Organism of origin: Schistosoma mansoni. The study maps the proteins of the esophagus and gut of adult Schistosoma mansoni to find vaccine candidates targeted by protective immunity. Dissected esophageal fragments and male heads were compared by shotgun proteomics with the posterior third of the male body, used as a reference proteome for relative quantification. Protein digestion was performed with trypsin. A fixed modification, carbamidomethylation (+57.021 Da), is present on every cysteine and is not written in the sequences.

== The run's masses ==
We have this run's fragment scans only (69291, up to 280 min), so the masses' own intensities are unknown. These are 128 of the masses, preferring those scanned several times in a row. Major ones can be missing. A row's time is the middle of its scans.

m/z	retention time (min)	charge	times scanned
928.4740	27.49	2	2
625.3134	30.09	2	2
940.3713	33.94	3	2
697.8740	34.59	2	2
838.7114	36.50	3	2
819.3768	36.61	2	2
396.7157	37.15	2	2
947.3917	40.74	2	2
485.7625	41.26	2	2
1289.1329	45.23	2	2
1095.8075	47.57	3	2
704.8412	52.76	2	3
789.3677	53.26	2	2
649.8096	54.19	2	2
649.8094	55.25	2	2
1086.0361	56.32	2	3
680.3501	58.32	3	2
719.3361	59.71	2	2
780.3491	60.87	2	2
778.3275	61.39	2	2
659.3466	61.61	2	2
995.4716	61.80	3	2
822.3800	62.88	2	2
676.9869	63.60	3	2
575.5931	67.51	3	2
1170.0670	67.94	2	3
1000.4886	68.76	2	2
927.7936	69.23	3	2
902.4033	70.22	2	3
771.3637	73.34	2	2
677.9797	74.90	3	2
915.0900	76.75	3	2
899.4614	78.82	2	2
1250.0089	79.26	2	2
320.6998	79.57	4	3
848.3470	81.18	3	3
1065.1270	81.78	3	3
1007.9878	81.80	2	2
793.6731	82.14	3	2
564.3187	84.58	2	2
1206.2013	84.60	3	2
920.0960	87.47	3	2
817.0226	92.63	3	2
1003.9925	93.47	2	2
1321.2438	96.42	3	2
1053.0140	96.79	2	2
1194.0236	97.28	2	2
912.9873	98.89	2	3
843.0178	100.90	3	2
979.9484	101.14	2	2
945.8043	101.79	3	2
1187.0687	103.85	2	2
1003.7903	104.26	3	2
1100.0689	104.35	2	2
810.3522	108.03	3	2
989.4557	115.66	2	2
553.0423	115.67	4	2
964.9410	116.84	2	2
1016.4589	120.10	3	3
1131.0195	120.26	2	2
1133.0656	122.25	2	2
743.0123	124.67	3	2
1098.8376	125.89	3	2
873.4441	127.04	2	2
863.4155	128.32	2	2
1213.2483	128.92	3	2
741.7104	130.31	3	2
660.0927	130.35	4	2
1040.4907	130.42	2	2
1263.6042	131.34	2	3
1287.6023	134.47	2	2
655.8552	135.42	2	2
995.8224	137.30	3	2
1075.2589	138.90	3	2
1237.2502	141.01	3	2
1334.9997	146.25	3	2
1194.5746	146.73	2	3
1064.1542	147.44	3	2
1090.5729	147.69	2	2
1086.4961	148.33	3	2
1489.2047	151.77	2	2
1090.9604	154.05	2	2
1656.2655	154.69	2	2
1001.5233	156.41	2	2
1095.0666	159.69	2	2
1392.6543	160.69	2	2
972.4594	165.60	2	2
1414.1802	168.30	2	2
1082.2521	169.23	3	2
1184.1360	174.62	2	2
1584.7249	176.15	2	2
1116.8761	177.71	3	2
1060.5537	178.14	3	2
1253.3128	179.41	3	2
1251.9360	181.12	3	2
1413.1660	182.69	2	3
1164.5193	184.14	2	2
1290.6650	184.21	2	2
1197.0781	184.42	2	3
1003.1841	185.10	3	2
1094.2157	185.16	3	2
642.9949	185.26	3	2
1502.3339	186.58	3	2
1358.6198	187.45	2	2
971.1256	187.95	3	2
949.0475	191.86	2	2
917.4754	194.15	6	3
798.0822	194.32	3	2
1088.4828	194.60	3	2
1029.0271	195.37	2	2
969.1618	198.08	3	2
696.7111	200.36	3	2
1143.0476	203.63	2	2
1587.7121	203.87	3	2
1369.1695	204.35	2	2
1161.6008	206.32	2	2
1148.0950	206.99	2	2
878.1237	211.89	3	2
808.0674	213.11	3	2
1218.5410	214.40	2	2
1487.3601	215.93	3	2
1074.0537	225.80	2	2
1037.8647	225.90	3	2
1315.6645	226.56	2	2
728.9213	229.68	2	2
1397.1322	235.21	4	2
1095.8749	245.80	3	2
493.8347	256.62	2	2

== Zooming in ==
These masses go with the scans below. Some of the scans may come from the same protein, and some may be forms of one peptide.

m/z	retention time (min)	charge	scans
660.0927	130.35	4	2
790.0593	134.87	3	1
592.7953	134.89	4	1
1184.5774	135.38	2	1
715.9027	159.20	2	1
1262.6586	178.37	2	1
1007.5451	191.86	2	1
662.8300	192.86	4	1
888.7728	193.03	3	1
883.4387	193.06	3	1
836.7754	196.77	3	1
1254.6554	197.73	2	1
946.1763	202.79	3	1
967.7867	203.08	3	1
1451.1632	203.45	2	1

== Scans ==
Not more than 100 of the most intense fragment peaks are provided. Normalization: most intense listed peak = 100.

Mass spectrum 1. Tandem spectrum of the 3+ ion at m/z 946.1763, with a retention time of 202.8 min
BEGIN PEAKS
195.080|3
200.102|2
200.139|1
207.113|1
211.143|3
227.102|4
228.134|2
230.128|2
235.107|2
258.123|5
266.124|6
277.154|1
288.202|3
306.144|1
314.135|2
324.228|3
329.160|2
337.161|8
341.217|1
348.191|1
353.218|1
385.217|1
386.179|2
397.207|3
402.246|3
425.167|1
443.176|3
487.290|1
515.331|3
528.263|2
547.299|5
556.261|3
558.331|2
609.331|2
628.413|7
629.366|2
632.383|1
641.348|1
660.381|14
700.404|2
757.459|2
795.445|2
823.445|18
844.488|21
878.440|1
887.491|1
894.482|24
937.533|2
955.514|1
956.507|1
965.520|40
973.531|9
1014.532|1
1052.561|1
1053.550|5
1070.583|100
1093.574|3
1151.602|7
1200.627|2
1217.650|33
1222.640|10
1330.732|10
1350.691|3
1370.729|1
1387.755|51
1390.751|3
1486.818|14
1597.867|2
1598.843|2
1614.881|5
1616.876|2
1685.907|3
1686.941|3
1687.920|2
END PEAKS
Identified fragments: {"288.202": "y2", "402.246": "y3", "515.331": "y4", "628.413": "y5", "757.459": "y6", "844.488": "y7", "973.531": "y8", "1070.583": "y9", "1217.650": "y10", "609.331": "y10 2+", "1330.732": "y11", "1387.755": "y12", "1486.818": "y13", "1614.881": "y14", "1685.907": "y15", "266.124": "b3", "337.161": "b4", "547.299": "b6", "660.381": "b7", "823.445": "b8", "894.482": "b9", "965.520": "b10", "1151.602": "b11", "1222.640": "b12", "1350.691": "b13", "385.217": "y3-NH3", "955.514": "y8-H2O", "956.507": "y8-NH3", "1053.550": "y9-NH3", "1200.627": "y10-NH3", "1370.729": "y12-NH3", "1597.867": "y14-NH3", "632.383": "a7", "795.445": "a8", "200.102": "internal AQ", "200.139": "internal QV-CO", "207.113": "internal YA-CO", "211.143": "internal PI", "227.102": "internal PE", "228.134": "internal QV", "230.128": "internal AW-CO", "235.107": "internal YA", "258.123": "internal AW", "277.154": "internal LY", "306.144": "internal YAA", "314.135": "internal PES", "324.228": "internal PIL", "329.160": "internal AAW", "341.217": "internal LLN", "348.191": "internal LYA", "353.218": "internal AAPI", "386.179": "internal WAQ", "443.176": "internal PESE", "487.290": "internal PILY", "556.261": "internal PESEL", "558.331": "internal PILYA", "629.366": "internal PILYAA"}
Best hit: GHAAPILYAAWAQVGLFPESELLNLR (high, 99%)

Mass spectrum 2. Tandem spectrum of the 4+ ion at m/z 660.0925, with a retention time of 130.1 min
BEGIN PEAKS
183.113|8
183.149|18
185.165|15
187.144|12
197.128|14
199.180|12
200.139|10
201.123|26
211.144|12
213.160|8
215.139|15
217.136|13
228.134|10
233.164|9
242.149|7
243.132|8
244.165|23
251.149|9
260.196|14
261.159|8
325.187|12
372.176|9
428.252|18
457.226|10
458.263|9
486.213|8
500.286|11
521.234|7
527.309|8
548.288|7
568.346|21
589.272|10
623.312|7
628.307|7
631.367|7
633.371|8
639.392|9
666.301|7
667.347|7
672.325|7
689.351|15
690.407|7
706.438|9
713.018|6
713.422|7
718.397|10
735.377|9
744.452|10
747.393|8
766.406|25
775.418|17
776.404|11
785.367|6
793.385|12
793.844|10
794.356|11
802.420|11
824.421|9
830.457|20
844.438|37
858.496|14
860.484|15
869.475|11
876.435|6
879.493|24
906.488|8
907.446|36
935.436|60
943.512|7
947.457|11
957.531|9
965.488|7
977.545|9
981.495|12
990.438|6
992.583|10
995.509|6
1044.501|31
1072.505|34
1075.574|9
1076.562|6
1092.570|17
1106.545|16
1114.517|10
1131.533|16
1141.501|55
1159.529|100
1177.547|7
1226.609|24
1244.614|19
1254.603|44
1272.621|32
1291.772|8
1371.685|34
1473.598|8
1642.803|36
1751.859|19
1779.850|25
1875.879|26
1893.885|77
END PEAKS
Identified fragments: {"260.196": "y2", "187.144": "y3 2+", "631.367": "y5", "744.452": "y6", "858.496": "y7", "500.286": "b4", "718.397": "b6", "775.418": "b7", "935.436": "b8", "1072.505": "b9", "1159.529": "b10", "1272.621": "b11", "1371.685": "b12", "793.385": "b14 2+", "1642.803": "b15", "1779.850": "b16", "1893.885": "b17", "947.457": "b17 2+", "977.545": "y8-H2O", "1141.501": "b10-H2O", "1254.603": "b11-H2O", "628.307": "b11-NH3 2+", "1875.879": "b17-H2O", "907.446": "a8", "1044.501": "a9", "1131.533": "a10", "1244.614": "a11", "1751.859": "a16", "183.113": "internal SI-H2O", "185.165": "internal IV-CO", "200.139": "internal NI-CO", "201.123": "internal SI", "213.160": "internal IV", "215.139": "internal IE-CO", "228.134": "internal NI", "243.132": "internal IE", "372.176": "internal IEE"}
Best hit: LRTEAFGCHSIVVDGHNIEELLK (high, 99%)

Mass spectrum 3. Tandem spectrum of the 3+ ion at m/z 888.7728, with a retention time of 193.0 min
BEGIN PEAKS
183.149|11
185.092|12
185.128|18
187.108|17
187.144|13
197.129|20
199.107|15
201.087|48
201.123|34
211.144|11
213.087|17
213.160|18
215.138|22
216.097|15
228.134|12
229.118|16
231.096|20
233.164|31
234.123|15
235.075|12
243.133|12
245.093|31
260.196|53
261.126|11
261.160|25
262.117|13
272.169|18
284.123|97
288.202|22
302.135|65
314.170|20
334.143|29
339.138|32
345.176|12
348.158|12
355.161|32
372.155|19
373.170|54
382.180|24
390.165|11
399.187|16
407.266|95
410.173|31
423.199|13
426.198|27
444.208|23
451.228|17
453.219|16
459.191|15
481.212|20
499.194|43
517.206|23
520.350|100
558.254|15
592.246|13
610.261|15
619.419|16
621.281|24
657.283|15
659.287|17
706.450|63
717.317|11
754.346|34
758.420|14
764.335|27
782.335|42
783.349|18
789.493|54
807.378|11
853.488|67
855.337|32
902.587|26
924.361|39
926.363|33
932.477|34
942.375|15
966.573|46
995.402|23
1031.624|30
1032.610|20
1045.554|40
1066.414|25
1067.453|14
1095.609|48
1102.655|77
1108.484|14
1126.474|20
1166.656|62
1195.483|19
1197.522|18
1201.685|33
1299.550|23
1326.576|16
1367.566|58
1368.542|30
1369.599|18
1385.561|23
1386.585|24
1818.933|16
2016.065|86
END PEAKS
Identified fragments: {"260.196": "y2", "407.266": "y3", "520.350": "y4", "619.419": "y5", "706.450": "y6", "853.488": "y7", "966.573": "y8", "1095.609": "y9", "1166.656": "y10", "302.135": "b3", "373.170": "b4", "444.208": "b5", "782.335": "b9", "1385.561": "b15", "789.493": "y7-CH4SO", "1102.655": "y10-CH4SO", "284.123": "b3-H2O", "355.161": "b4-H2O", "426.198": "b5-H2O", "764.335": "b9-H2O", "1367.566": "b15-H2O", "345.176": "a4", "754.346": "a9", "216.097": "internal AGS", "314.170": "internal LAE", "334.143": "internal M[Oxidation]SV", "348.158": "internal IM[Oxidation]S", "423.199": "internal HPTS", "517.206": "internal PTSCA"}
Best hit: ATEAAGSGHPTSCASLAEIM[Oxidation]SVLFLK (high, 98%)

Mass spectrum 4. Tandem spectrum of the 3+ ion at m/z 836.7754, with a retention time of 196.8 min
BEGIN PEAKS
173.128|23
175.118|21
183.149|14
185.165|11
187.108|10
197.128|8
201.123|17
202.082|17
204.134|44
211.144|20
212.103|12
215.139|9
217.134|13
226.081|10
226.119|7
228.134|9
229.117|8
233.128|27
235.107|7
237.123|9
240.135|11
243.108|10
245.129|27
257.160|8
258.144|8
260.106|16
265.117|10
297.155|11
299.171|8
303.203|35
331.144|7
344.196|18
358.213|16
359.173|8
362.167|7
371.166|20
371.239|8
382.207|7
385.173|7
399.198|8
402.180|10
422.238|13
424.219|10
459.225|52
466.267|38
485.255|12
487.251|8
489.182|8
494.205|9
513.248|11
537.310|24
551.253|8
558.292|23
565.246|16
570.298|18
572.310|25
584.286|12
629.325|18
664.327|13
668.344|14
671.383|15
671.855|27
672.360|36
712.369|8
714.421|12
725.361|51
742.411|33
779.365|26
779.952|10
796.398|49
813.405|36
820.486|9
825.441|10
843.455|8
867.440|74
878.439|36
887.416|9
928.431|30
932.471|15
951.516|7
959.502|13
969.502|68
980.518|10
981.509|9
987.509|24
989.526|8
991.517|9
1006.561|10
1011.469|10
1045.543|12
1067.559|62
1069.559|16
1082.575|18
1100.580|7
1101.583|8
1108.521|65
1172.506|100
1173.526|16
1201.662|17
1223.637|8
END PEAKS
Identified fragments: {"204.134": "y2", "303.203": "y3", "466.267": "y4", "537.310": "y5", "668.344": "y6", "725.361": "y7", "796.398": "y8", "867.440": "y9", "980.518": "y10", "1067.559": "y11", "1223.637": "y13", "211.144": "b2", "358.213": "b3", "572.310": "b5", "671.383": "b6", "742.411": "b7", "843.455": "b8", "987.509": "b10", "1100.580": "b11", "187.108": "y2-NH3", "779.365": "y8-NH3", "825.441": "b8-H2O", "969.502": "b10-H2O", "1082.575": "b11-H2O", "183.149": "a2", "714.421": "a7", "240.135": "internal GSL-H2O", "243.108": "internal GQG", "258.144": "internal GSL", "260.106": "internal AGM", "299.171": "internal LGQ", "331.144": "internal AAGM", "344.196": "internal PFV", "459.225": "internal PFVD", "558.292": "internal PFVDV", "629.325": "internal PFVDVA", "1101.583": "b11 isotope"}
Best hit: LPFVDVATGSLGQGVSIAAGMAYVGK (high, 99%)

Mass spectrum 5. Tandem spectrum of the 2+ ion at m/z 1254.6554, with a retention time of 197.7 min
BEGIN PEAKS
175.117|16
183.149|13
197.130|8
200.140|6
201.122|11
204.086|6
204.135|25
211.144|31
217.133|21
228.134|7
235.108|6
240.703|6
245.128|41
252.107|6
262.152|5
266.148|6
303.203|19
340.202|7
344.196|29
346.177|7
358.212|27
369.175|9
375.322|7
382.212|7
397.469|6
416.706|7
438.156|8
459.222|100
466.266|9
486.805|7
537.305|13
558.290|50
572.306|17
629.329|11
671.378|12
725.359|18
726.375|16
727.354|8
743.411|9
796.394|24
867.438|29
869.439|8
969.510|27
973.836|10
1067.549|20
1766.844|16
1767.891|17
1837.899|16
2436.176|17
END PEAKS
The same neutral mass as scan 4, in a different charge state. Shared peaks include scan 4's y2, y3, y4, y5, y7, y8, y9 and y11.
Identified fragments: {"204.135": "y2", "303.203": "y3", "466.266": "y4", "537.305": "y5", "725.359": "y7", "796.394": "y8", "867.438": "y9", "1067.549": "y11", "211.144": "b2", "358.212": "b3", "572.306": "b5", "671.378": "b6", "340.202": "b3-H2O", "969.510": "b10-H2O", "183.149": "a2", "344.196": "internal PFV", "459.222": "internal PFVD", "558.290": "internal PFVDV", "629.329": "internal PFVDVA"}
Best hit: LPFVDVATGSLGQGVSIAAGMAYVGK (fairly high, 90%)

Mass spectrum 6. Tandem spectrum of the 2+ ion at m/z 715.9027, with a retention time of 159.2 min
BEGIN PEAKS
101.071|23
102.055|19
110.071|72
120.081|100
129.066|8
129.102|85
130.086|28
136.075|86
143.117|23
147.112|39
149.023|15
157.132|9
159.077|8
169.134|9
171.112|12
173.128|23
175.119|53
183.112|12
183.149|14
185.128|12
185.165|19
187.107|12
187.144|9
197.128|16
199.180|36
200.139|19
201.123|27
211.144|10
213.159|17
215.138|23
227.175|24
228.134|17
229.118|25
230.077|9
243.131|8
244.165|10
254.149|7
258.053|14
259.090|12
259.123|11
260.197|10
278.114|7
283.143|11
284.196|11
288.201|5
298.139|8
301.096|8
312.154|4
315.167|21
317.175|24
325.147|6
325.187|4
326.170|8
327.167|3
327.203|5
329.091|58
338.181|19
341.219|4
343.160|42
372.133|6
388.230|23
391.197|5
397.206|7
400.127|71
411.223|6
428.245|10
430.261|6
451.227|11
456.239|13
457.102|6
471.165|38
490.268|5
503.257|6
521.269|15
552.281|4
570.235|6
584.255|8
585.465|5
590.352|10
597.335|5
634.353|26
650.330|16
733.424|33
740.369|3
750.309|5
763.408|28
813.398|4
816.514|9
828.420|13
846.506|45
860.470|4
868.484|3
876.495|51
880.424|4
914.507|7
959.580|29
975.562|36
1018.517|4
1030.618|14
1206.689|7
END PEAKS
Identified fragments: {"175.119": "y1", "388.230": "y3", "503.257": "y4", "650.330": "y5", "763.408": "y6", "876.495": "y7", "975.562": "y8", "229.118": "b2", "343.160": "b3", "456.239": "b4", "325.147": "b3-H2O", "201.123": "a2", "315.167": "a3", "327.203": "internal NLV", "120.081": "Imm-F"}
Best hit: LDNLVIIFDVNR (high, 99%)

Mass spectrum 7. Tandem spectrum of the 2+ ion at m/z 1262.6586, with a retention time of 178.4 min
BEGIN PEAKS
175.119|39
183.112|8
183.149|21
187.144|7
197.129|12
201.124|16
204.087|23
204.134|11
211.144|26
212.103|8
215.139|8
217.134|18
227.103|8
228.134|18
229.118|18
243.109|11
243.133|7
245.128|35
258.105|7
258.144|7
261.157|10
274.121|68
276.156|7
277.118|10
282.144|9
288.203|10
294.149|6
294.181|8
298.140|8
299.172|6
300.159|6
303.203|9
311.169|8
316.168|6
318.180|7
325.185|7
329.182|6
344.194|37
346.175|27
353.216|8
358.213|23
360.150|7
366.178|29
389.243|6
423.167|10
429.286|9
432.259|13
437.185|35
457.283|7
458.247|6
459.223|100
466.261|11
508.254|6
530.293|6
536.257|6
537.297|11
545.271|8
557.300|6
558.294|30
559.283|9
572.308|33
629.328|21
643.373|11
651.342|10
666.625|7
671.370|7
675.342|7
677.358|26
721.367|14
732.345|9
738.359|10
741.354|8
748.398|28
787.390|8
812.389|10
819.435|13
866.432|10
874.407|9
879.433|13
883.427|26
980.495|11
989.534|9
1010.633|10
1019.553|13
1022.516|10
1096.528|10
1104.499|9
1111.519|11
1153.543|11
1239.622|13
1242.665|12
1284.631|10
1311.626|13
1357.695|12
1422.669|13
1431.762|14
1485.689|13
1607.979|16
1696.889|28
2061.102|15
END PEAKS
Compared with scan 4, the neutral mass is about 16.00 Da heavier. Shared peaks include that scan's b2, b3, b5, b6, y2, y3, y4 and y5. Shifted by that mass: that scan's y7 to 741.354, y8 to 812.389, y9 to 883.427, y13 to 1239.622.
Identified fragments: {"204.134": "y2", "303.203": "y3", "466.261": "y4", "537.297": "y5", "741.354": "y7", "812.389": "y8", "883.427": "y9", "1239.622": "y13", "211.144": "b2", "358.213": "b3", "457.283": "b4", "572.308": "b5", "671.370": "b6", "677.358": "y7-CH4SO", "748.398": "y8-CH4SO", "819.435": "y9-CH4SO", "675.342": "y14-H2O 2+", "183.149": "a2", "429.286": "a4", "643.373": "a6"}
Best hit: LPFVDVATGSLGQGVSIAAGM[Oxidation]AYVGK (high, 99%)

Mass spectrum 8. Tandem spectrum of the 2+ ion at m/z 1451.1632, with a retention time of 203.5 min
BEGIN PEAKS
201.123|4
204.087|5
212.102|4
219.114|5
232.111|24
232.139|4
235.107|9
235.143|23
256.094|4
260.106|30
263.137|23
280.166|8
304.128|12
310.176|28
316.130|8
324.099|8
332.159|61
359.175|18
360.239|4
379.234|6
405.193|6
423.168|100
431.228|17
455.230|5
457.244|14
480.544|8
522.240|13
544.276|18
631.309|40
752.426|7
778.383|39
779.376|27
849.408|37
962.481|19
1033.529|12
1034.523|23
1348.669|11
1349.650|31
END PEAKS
Identified fragments: {"310.176": "y2", "457.244": "y3", "544.276": "y4", "631.309": "y5", "778.383": "y6", "849.408": "y7", "962.481": "y8", "1033.529": "y9", "1348.669": "y11", "263.137": "b2", "423.168": "b3", "522.240": "b4", "235.143": "a2", "201.123": "internal SI", "219.114": "internal AF", "232.111": "internal CV-CO", "235.107": "internal FS", "260.106": "internal CV", "316.130": "internal WE", "324.099": "internal YC", "359.175": "internal CVV"}
Best hit: VYCVVGDGESTEGSIWEALAFSSFYK (fairly high, 90%)

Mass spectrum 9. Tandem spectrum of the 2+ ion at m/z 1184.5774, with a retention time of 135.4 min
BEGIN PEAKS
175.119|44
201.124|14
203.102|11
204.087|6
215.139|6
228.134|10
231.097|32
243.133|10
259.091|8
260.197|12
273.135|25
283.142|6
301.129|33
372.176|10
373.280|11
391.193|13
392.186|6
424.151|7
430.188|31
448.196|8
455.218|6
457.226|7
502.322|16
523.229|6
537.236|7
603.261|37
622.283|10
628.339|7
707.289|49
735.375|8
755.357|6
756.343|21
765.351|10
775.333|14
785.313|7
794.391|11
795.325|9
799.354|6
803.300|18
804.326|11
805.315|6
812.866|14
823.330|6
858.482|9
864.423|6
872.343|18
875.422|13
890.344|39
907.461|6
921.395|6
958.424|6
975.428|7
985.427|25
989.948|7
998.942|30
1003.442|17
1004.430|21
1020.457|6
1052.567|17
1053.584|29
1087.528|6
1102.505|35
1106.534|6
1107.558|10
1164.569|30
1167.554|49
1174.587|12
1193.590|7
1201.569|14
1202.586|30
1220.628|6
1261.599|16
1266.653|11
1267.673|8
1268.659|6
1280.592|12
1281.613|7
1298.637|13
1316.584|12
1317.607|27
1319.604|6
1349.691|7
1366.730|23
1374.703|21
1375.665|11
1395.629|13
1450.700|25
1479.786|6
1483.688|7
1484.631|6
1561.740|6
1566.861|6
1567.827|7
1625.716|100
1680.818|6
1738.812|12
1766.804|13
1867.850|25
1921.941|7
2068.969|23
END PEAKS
Compared with scan 2, this peptide measures about 269.20 Da lighter. The peaks in common include that scan's y2 and y7. Moved by the same mass, divided by the ion's charge: that scan's b9 to 803.300 (b7 here), b10 to 890.344 (b8 here), b11 to 1003.442 (b9 here), b12 to 1102.505 (b10 here), b17 2+ to 812.866 (b15 2+ here).
Identified fragments: {"260.197": "y2", "373.280": "y3", "502.322": "y4", "858.482": "y7", "1052.567": "y9", "1266.653": "y11", "231.097": "b2", "803.300": "b7", "890.344": "b8", "1003.442": "b9", "1102.505": "b10", "1201.569": "b11", "1316.584": "b12", "812.866": "b15 2+", "785.313": "b7-H2O", "872.343": "b8-H2O", "985.427": "b9-H2O", "989.948": "b18-NH3 2+", "203.102": "a2", "975.428": "a9", "372.176": "internal IEE"}
Best hit: TEAFGCHSIVVDGHNIEELLK (high, 99%)

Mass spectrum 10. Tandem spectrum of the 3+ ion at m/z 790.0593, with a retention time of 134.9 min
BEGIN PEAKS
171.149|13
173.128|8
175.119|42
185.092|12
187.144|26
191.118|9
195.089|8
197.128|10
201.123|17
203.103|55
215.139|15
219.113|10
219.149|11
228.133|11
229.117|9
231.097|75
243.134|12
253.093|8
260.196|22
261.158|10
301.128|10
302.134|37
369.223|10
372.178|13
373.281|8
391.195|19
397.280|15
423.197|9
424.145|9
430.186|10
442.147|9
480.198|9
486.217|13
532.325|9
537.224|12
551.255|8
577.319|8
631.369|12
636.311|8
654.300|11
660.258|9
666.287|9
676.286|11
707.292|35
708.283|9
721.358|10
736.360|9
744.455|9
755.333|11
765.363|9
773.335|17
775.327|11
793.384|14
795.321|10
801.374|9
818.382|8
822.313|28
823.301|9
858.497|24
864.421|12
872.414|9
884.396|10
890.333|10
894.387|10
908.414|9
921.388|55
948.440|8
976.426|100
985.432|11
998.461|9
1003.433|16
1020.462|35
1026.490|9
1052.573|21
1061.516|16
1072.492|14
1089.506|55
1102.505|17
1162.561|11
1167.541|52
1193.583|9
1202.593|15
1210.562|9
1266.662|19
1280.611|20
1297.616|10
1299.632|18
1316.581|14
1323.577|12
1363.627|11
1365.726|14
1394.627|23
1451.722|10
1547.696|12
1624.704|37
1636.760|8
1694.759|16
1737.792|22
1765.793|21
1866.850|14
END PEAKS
The same neutral mass as scan 9, at another charge. The peaks in common include that scan's b9, b10, b12, y2, y3, y7, y9 and y11.
Identified fragments: {"260.196": "y2", "373.281": "y3", "187.144": "y3 2+", "631.369": "y5", "744.455": "y6", "858.497": "y7", "1052.573": "y9", "1266.662": "y11", "1365.726": "y12", "231.097": "b2", "302.134": "b3", "890.333": "b8", "1003.433": "b9", "1102.505": "b10", "1316.581": "b12", "1624.704": "b15", "1737.792": "b16", "1866.850": "b17", "998.461": "b18 2+", "985.432": "b9-H2O", "203.103": "a2", "372.178": "internal IEE", "442.147": "internal GCHS", "486.217": "internal NIEE"}
Best hit: TEAFGCHSIVVDGHNIEELLK (high, 99%)

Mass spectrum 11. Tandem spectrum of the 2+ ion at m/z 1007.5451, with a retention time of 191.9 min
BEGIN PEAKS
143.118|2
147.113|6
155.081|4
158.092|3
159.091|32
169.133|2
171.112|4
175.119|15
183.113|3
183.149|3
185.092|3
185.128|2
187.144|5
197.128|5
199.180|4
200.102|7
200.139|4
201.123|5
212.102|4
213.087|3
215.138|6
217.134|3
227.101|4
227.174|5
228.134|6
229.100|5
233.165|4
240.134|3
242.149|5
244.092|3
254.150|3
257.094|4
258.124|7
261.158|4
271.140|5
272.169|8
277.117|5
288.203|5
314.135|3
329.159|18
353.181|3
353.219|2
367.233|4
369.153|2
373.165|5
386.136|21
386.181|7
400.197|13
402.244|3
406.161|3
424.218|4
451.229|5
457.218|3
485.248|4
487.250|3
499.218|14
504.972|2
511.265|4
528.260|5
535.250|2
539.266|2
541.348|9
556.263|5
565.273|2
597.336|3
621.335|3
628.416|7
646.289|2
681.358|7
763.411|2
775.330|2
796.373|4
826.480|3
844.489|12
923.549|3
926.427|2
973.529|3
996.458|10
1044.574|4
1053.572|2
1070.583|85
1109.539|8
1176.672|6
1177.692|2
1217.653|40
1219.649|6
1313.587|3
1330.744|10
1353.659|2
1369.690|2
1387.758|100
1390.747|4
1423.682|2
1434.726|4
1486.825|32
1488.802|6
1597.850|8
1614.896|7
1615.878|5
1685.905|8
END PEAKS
Compared with scan 1, this peptide measures about 822.43 Da lighter. The peaks in common include scan 1's y8, y9, y10, y11, y12, y13, y14 and y15. Moved by the same mass: that scan's b13 to 528.260 (b5 here).
Identified fragments: {"175.119": "y1", "288.203": "y2", "402.244": "y3", "628.416": "y5", "844.489": "y7", "973.529": "y8", "1070.583": "y9", "1217.653": "y10", "1330.744": "y11", "1387.758": "y12", "1486.825": "y13", "1614.896": "y14", "1685.905": "y15", "329.159": "b3", "400.197": "b4", "528.260": "b5", "158.092": "y1-NH3", "826.480": "y7-H2O", "1597.850": "y14-NH3", "143.118": "internal GL-CO", "171.112": "internal GL", "199.180": "internal LL-CO", "200.102": "internal AQ", "200.139": "internal QV-CO", "227.101": "internal PE", "227.174": "internal LL", "228.134": "internal QV", "233.165": "internal LF-CO", "258.124": "internal AW", "261.158": "internal LF", "314.135": "internal PES", "386.181": "internal WAQ", "457.218": "internal AWAQ", "485.248": "internal WAQV", "556.263": "internal PESEL", "159.091": "Imm-W"}
Best hit: AAWAQVGLFPESELLNLR (high, 99%)

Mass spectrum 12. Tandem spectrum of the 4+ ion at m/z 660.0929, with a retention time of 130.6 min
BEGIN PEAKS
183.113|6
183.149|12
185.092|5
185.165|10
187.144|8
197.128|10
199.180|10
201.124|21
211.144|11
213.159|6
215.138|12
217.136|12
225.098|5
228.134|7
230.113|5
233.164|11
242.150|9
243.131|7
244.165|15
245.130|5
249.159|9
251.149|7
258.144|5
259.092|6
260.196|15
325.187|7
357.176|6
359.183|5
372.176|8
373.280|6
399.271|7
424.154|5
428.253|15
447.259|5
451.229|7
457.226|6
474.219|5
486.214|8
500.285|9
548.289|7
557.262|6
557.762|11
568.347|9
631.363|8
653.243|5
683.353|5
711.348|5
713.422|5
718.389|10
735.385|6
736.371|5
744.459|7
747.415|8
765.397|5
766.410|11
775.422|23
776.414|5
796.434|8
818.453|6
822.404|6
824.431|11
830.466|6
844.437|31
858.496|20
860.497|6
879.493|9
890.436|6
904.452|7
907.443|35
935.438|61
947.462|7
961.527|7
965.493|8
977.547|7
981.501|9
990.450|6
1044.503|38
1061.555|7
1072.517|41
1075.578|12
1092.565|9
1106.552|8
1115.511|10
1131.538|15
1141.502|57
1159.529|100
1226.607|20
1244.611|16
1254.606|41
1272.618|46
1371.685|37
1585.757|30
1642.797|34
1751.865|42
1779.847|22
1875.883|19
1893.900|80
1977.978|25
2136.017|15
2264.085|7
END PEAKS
The same precursor as scan 2. Shared peaks include scan 2's b16, b17, b17 2+, y2, y3 2+, y5, y6 and y7.
Identified fragments: {"260.196": "y2", "373.280": "y3", "187.144": "y3 2+", "631.363": "y5", "744.459": "y6", "858.496": "y7", "500.285": "b4", "718.389": "b6", "775.422": "b7", "935.438": "b8", "1072.517": "b9", "1159.529": "b10", "1272.618": "b11", "1371.685": "b12", "1585.757": "b14", "1642.797": "b15", "1779.847": "b16", "890.436": "b16 2+", "1893.900": "b17", "947.462": "b17 2+", "2136.017": "b19", "977.547": "y8-H2O", "1141.502": "b10-H2O", "1254.606": "b11-H2O", "1875.883": "b17-H2O", "747.415": "a7", "907.443": "a8", "1044.503": "a9", "1131.538": "a10", "1751.865": "a16", "183.113": "internal SI-H2O", "185.165": "internal IV-CO", "201.124": "internal SI", "213.159": "internal IV", "215.138": "internal IE-CO", "225.098": "internal HS", "228.134": "internal NI", "243.131": "internal IE", "259.092": "internal EE", "357.176": "internal NIE", "372.176": "internal IEE", "424.154": "internal DGHN"}
Best hit: LRTEAFGCHSIVVDGHNIEELLK (high, 99%)

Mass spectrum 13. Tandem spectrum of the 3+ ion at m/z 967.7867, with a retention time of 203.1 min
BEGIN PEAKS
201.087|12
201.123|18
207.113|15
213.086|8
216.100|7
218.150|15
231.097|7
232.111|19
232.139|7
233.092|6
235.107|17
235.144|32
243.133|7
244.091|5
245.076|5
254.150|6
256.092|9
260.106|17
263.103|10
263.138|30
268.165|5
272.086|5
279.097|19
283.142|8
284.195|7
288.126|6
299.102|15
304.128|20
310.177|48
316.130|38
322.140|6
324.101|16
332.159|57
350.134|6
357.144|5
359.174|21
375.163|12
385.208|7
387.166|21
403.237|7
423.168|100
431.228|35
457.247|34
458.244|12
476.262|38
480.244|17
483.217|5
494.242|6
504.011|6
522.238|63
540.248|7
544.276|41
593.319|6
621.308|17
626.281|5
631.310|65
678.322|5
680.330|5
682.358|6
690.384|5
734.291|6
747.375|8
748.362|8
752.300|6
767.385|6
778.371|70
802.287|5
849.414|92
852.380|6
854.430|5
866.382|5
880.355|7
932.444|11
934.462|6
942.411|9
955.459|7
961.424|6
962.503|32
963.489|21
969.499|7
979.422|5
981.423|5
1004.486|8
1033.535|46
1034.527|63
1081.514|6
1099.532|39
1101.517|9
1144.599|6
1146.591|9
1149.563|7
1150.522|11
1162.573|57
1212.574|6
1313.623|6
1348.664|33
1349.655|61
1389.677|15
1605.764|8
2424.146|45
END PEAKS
The same neutral mass as scan 8, at another charge and at about the same time. Recurring here: that scan's y3, y4, y5, y6, y7, y8, y9 and y11.
Identified fragments: {"310.177": "y2", "457.247": "y3", "544.276": "y4", "631.310": "y5", "778.371": "y6", "849.414": "y7", "962.503": "y8", "1033.535": "y9", "1162.573": "y10", "1348.664": "y11", "1605.764": "y14", "263.138": "b2", "423.168": "b3", "522.238": "b4", "621.308": "b5", "678.322": "b6", "979.422": "b9", "961.424": "b9-H2O", "235.144": "a2", "494.242": "a4", "201.087": "internal EA", "201.123": "internal SI", "207.113": "internal FS-CO", "213.086": "internal TE-H2O", "231.097": "internal TE", "232.111": "internal CV-CO", "235.107": "internal FS", "260.106": "internal CV", "304.128": "internal FSS-H2O", "316.130": "internal WE", "322.140": "internal FSS", "324.101": "internal YC", "359.174": "internal CVV", "385.208": "internal EALA", "387.166": "internal WEA"}
Best hit: VYCVVGDGESTEGSIWEALAFSSFYK (fairly high, 90%)

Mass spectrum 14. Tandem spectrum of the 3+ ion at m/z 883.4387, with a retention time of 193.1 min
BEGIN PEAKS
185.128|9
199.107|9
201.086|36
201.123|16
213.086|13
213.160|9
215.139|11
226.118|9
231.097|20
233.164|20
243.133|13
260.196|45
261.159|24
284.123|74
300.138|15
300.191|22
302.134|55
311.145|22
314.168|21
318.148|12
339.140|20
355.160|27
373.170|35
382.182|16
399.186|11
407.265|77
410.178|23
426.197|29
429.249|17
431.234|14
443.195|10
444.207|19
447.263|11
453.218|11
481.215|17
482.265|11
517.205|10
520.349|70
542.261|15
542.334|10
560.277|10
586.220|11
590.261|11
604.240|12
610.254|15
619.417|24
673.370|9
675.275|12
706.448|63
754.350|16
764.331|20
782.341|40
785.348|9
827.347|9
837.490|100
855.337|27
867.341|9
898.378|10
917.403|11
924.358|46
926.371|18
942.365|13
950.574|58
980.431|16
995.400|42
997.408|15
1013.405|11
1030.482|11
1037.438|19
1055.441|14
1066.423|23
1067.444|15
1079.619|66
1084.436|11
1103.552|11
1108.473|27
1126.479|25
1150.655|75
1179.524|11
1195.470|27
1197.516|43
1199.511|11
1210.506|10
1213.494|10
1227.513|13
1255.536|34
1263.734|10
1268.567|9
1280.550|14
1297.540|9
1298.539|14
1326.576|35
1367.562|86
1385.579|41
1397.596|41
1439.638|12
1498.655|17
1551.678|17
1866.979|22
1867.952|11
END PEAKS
Compared with scan 3, the neutral mass is about 16.00 Da lighter. Recurring here: scan 3's b5, b9, b15, y2, y3, y4, y5 and y6. Shifted by that mass: that scan's y7 to 837.490, y8 to 950.574, y9 to 1079.619, y10 to 1150.655.
Identified fragments: {"260.196": "y2", "407.265": "y3", "520.349": "y4", "619.417": "y5", "706.448": "y6", "837.490": "y7", "950.574": "y8", "1079.619": "y9", "1150.655": "y10", "1263.734": "y11", "1866.979": "y17", "302.134": "b3", "373.170": "b4", "444.207": "b5", "782.341": "b9", "980.431": "b11", "1227.513": "b13", "1298.539": "b14", "1385.579": "b15", "1498.655": "b16", "785.348": "b17 2+", "284.123": "b3-H2O", "355.160": "b4-H2O", "426.197": "b5-H2O", "764.331": "b9-H2O", "1367.562": "b15-H2O", "1551.678": "b17-H2O", "754.350": "a9", "1199.511": "a13", "185.128": "internal LA", "199.107": "internal PT", "201.086": "internal EA", "201.123": "internal SL", "213.086": "internal TE-H2O", "213.160": "internal VL", "215.139": "internal EI-CO", "231.097": "internal TE", "233.164": "internal LF-CO", "243.133": "internal EI", "261.159": "internal LF", "300.138": "internal MSV-H2O", "300.191": "internal SVL", "314.168": "internal LAE", "318.148": "internal MSV", "339.140": "internal GSGH", "431.234": "internal IMSV", "447.263": "internal SVLF", "517.205": "internal PTSCA", "604.240": "internal PTSCAS"}
Best hit: ATEAAGSGHPTSCASLAEIMSVLFLK (high, 98%)

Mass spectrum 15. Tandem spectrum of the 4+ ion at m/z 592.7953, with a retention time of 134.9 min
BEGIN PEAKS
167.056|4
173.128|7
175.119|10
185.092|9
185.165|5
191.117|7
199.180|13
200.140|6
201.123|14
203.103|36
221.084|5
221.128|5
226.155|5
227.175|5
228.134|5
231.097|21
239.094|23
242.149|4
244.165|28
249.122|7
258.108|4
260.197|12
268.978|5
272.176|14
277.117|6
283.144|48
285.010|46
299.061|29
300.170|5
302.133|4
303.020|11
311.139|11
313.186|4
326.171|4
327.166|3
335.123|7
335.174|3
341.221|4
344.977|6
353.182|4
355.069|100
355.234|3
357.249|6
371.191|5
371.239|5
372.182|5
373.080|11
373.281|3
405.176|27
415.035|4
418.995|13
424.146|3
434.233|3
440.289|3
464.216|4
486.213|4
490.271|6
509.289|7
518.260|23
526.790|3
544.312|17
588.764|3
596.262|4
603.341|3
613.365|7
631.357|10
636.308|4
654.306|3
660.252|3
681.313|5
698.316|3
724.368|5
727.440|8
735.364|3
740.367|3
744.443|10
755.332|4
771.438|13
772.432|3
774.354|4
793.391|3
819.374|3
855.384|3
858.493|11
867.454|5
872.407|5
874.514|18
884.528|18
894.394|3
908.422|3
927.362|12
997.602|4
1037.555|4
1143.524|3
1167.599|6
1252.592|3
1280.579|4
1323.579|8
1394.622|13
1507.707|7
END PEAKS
The same neutral mass as scan 10, in a different charge state and at about the same time. Recurring here: that scan's b2, b3, y2, y3, y6 and y7.
Identified fragments: {"260.197": "y2", "373.281": "y3", "744.443": "y6", "858.493": "y7", "526.790": "y9 2+", "1167.599": "y10", "231.097": "b2", "302.133": "b3", "203.103": "a2"}
Best hit: TEAFGCHSIVVDGHNIEELLK (fairly high, 90%)

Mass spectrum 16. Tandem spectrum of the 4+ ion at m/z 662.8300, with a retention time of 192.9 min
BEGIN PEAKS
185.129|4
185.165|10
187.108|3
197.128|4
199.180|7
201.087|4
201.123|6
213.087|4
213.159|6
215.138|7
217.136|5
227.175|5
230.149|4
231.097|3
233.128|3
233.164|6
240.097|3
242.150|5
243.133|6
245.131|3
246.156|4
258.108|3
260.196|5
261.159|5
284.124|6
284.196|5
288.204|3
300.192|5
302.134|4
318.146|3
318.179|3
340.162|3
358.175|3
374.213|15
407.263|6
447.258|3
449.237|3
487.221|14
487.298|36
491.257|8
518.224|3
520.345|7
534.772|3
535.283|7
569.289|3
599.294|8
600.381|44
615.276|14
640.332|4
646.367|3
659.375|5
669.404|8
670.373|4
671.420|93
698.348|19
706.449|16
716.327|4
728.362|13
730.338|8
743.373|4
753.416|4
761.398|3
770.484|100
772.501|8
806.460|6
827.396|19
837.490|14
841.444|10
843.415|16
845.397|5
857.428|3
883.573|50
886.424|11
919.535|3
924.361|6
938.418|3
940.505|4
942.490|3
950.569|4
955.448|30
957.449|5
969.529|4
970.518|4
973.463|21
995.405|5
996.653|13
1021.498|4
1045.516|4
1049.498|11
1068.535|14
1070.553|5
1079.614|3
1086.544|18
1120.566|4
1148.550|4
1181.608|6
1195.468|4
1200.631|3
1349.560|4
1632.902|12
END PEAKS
Same neutral mass as scan 14, in a different charge state and at about the same time. Shared peaks include that scan's b3, y2, y3, y4, y6, y7, y8 and y9.
Identified fragments: {"260.196": "y2", "407.263": "y3", "520.345": "y4", "706.449": "y6", "837.490": "y7", "950.569": "y8", "1079.614": "y9", "302.134": "b3", "284.124": "b3-H2O"}
Best hit: ATEAAGSGHPTSCASLAEIMSVLFLK (fairly high, 90%)

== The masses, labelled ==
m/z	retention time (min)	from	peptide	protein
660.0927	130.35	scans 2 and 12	LRTEAFGCHSIVVDGHNIEELLK	transketolase (A0A5K4F1T0)
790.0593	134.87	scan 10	TEAFGCHSIVVDGHNIEELLK	transketolase (A0A5K4F1T0)
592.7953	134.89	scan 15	TEAFGCHSIVVDGHNIEELLK	transketolase (A0A5K4F1T0)
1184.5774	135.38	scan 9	TEAFGCHSIVVDGHNIEELLK	transketolase (A0A5K4F1T0)
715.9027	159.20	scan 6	LDNLVIIFDVNR	transketolase (A0A5K4F1T0)
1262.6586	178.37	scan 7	LPFVDVATGSLGQGVSIAAGM[Oxidation]AYVGK	transketolase (A0A5K4F1T0)
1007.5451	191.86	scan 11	AAWAQVGLFPESELLNLR	transketolase (A0A5K4F1T0)
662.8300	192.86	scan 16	ATEAAGSGHPTSCASLAEIMSVLFLK	transketolase (A0A5K4F1T0)
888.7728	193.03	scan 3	ATEAAGSGHPTSCASLAEIM[Oxidation]SVLFLK	transketolase (A0A5K4F1T0)
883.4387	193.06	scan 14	ATEAAGSGHPTSCASLAEIMSVLFLK	transketolase (A0A5K4F1T0)
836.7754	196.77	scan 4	LPFVDVATGSLGQGVSIAAGMAYVGK	transketolase (A0A5K4F1T0)
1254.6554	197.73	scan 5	LPFVDVATGSLGQGVSIAAGMAYVGK	transketolase (A0A5K4F1T0)
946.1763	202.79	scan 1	GHAAPILYAAWAQVGLFPESELLNLR	transketolase (A0A5K4F1T0)
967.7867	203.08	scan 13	VYCVVGDGESTEGSIWEALAFSSFYK	transketolase (A0A5K4F1T0)
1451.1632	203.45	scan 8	VYCVVGDGESTEGSIWEALAFSSFYK	transketolase (A0A5K4F1T0)

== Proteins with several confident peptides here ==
- Scans 1, 2, 3, 4, 5, 6, 7, 8, 9, 10, 11, 12, 13, 14, 15 and 16: 8 peptides of transketolase (A0A5K4F1T0). These scans cover residues 21-46, 68-93, 107-132, 141-178 and 196-218 of its 624 residues.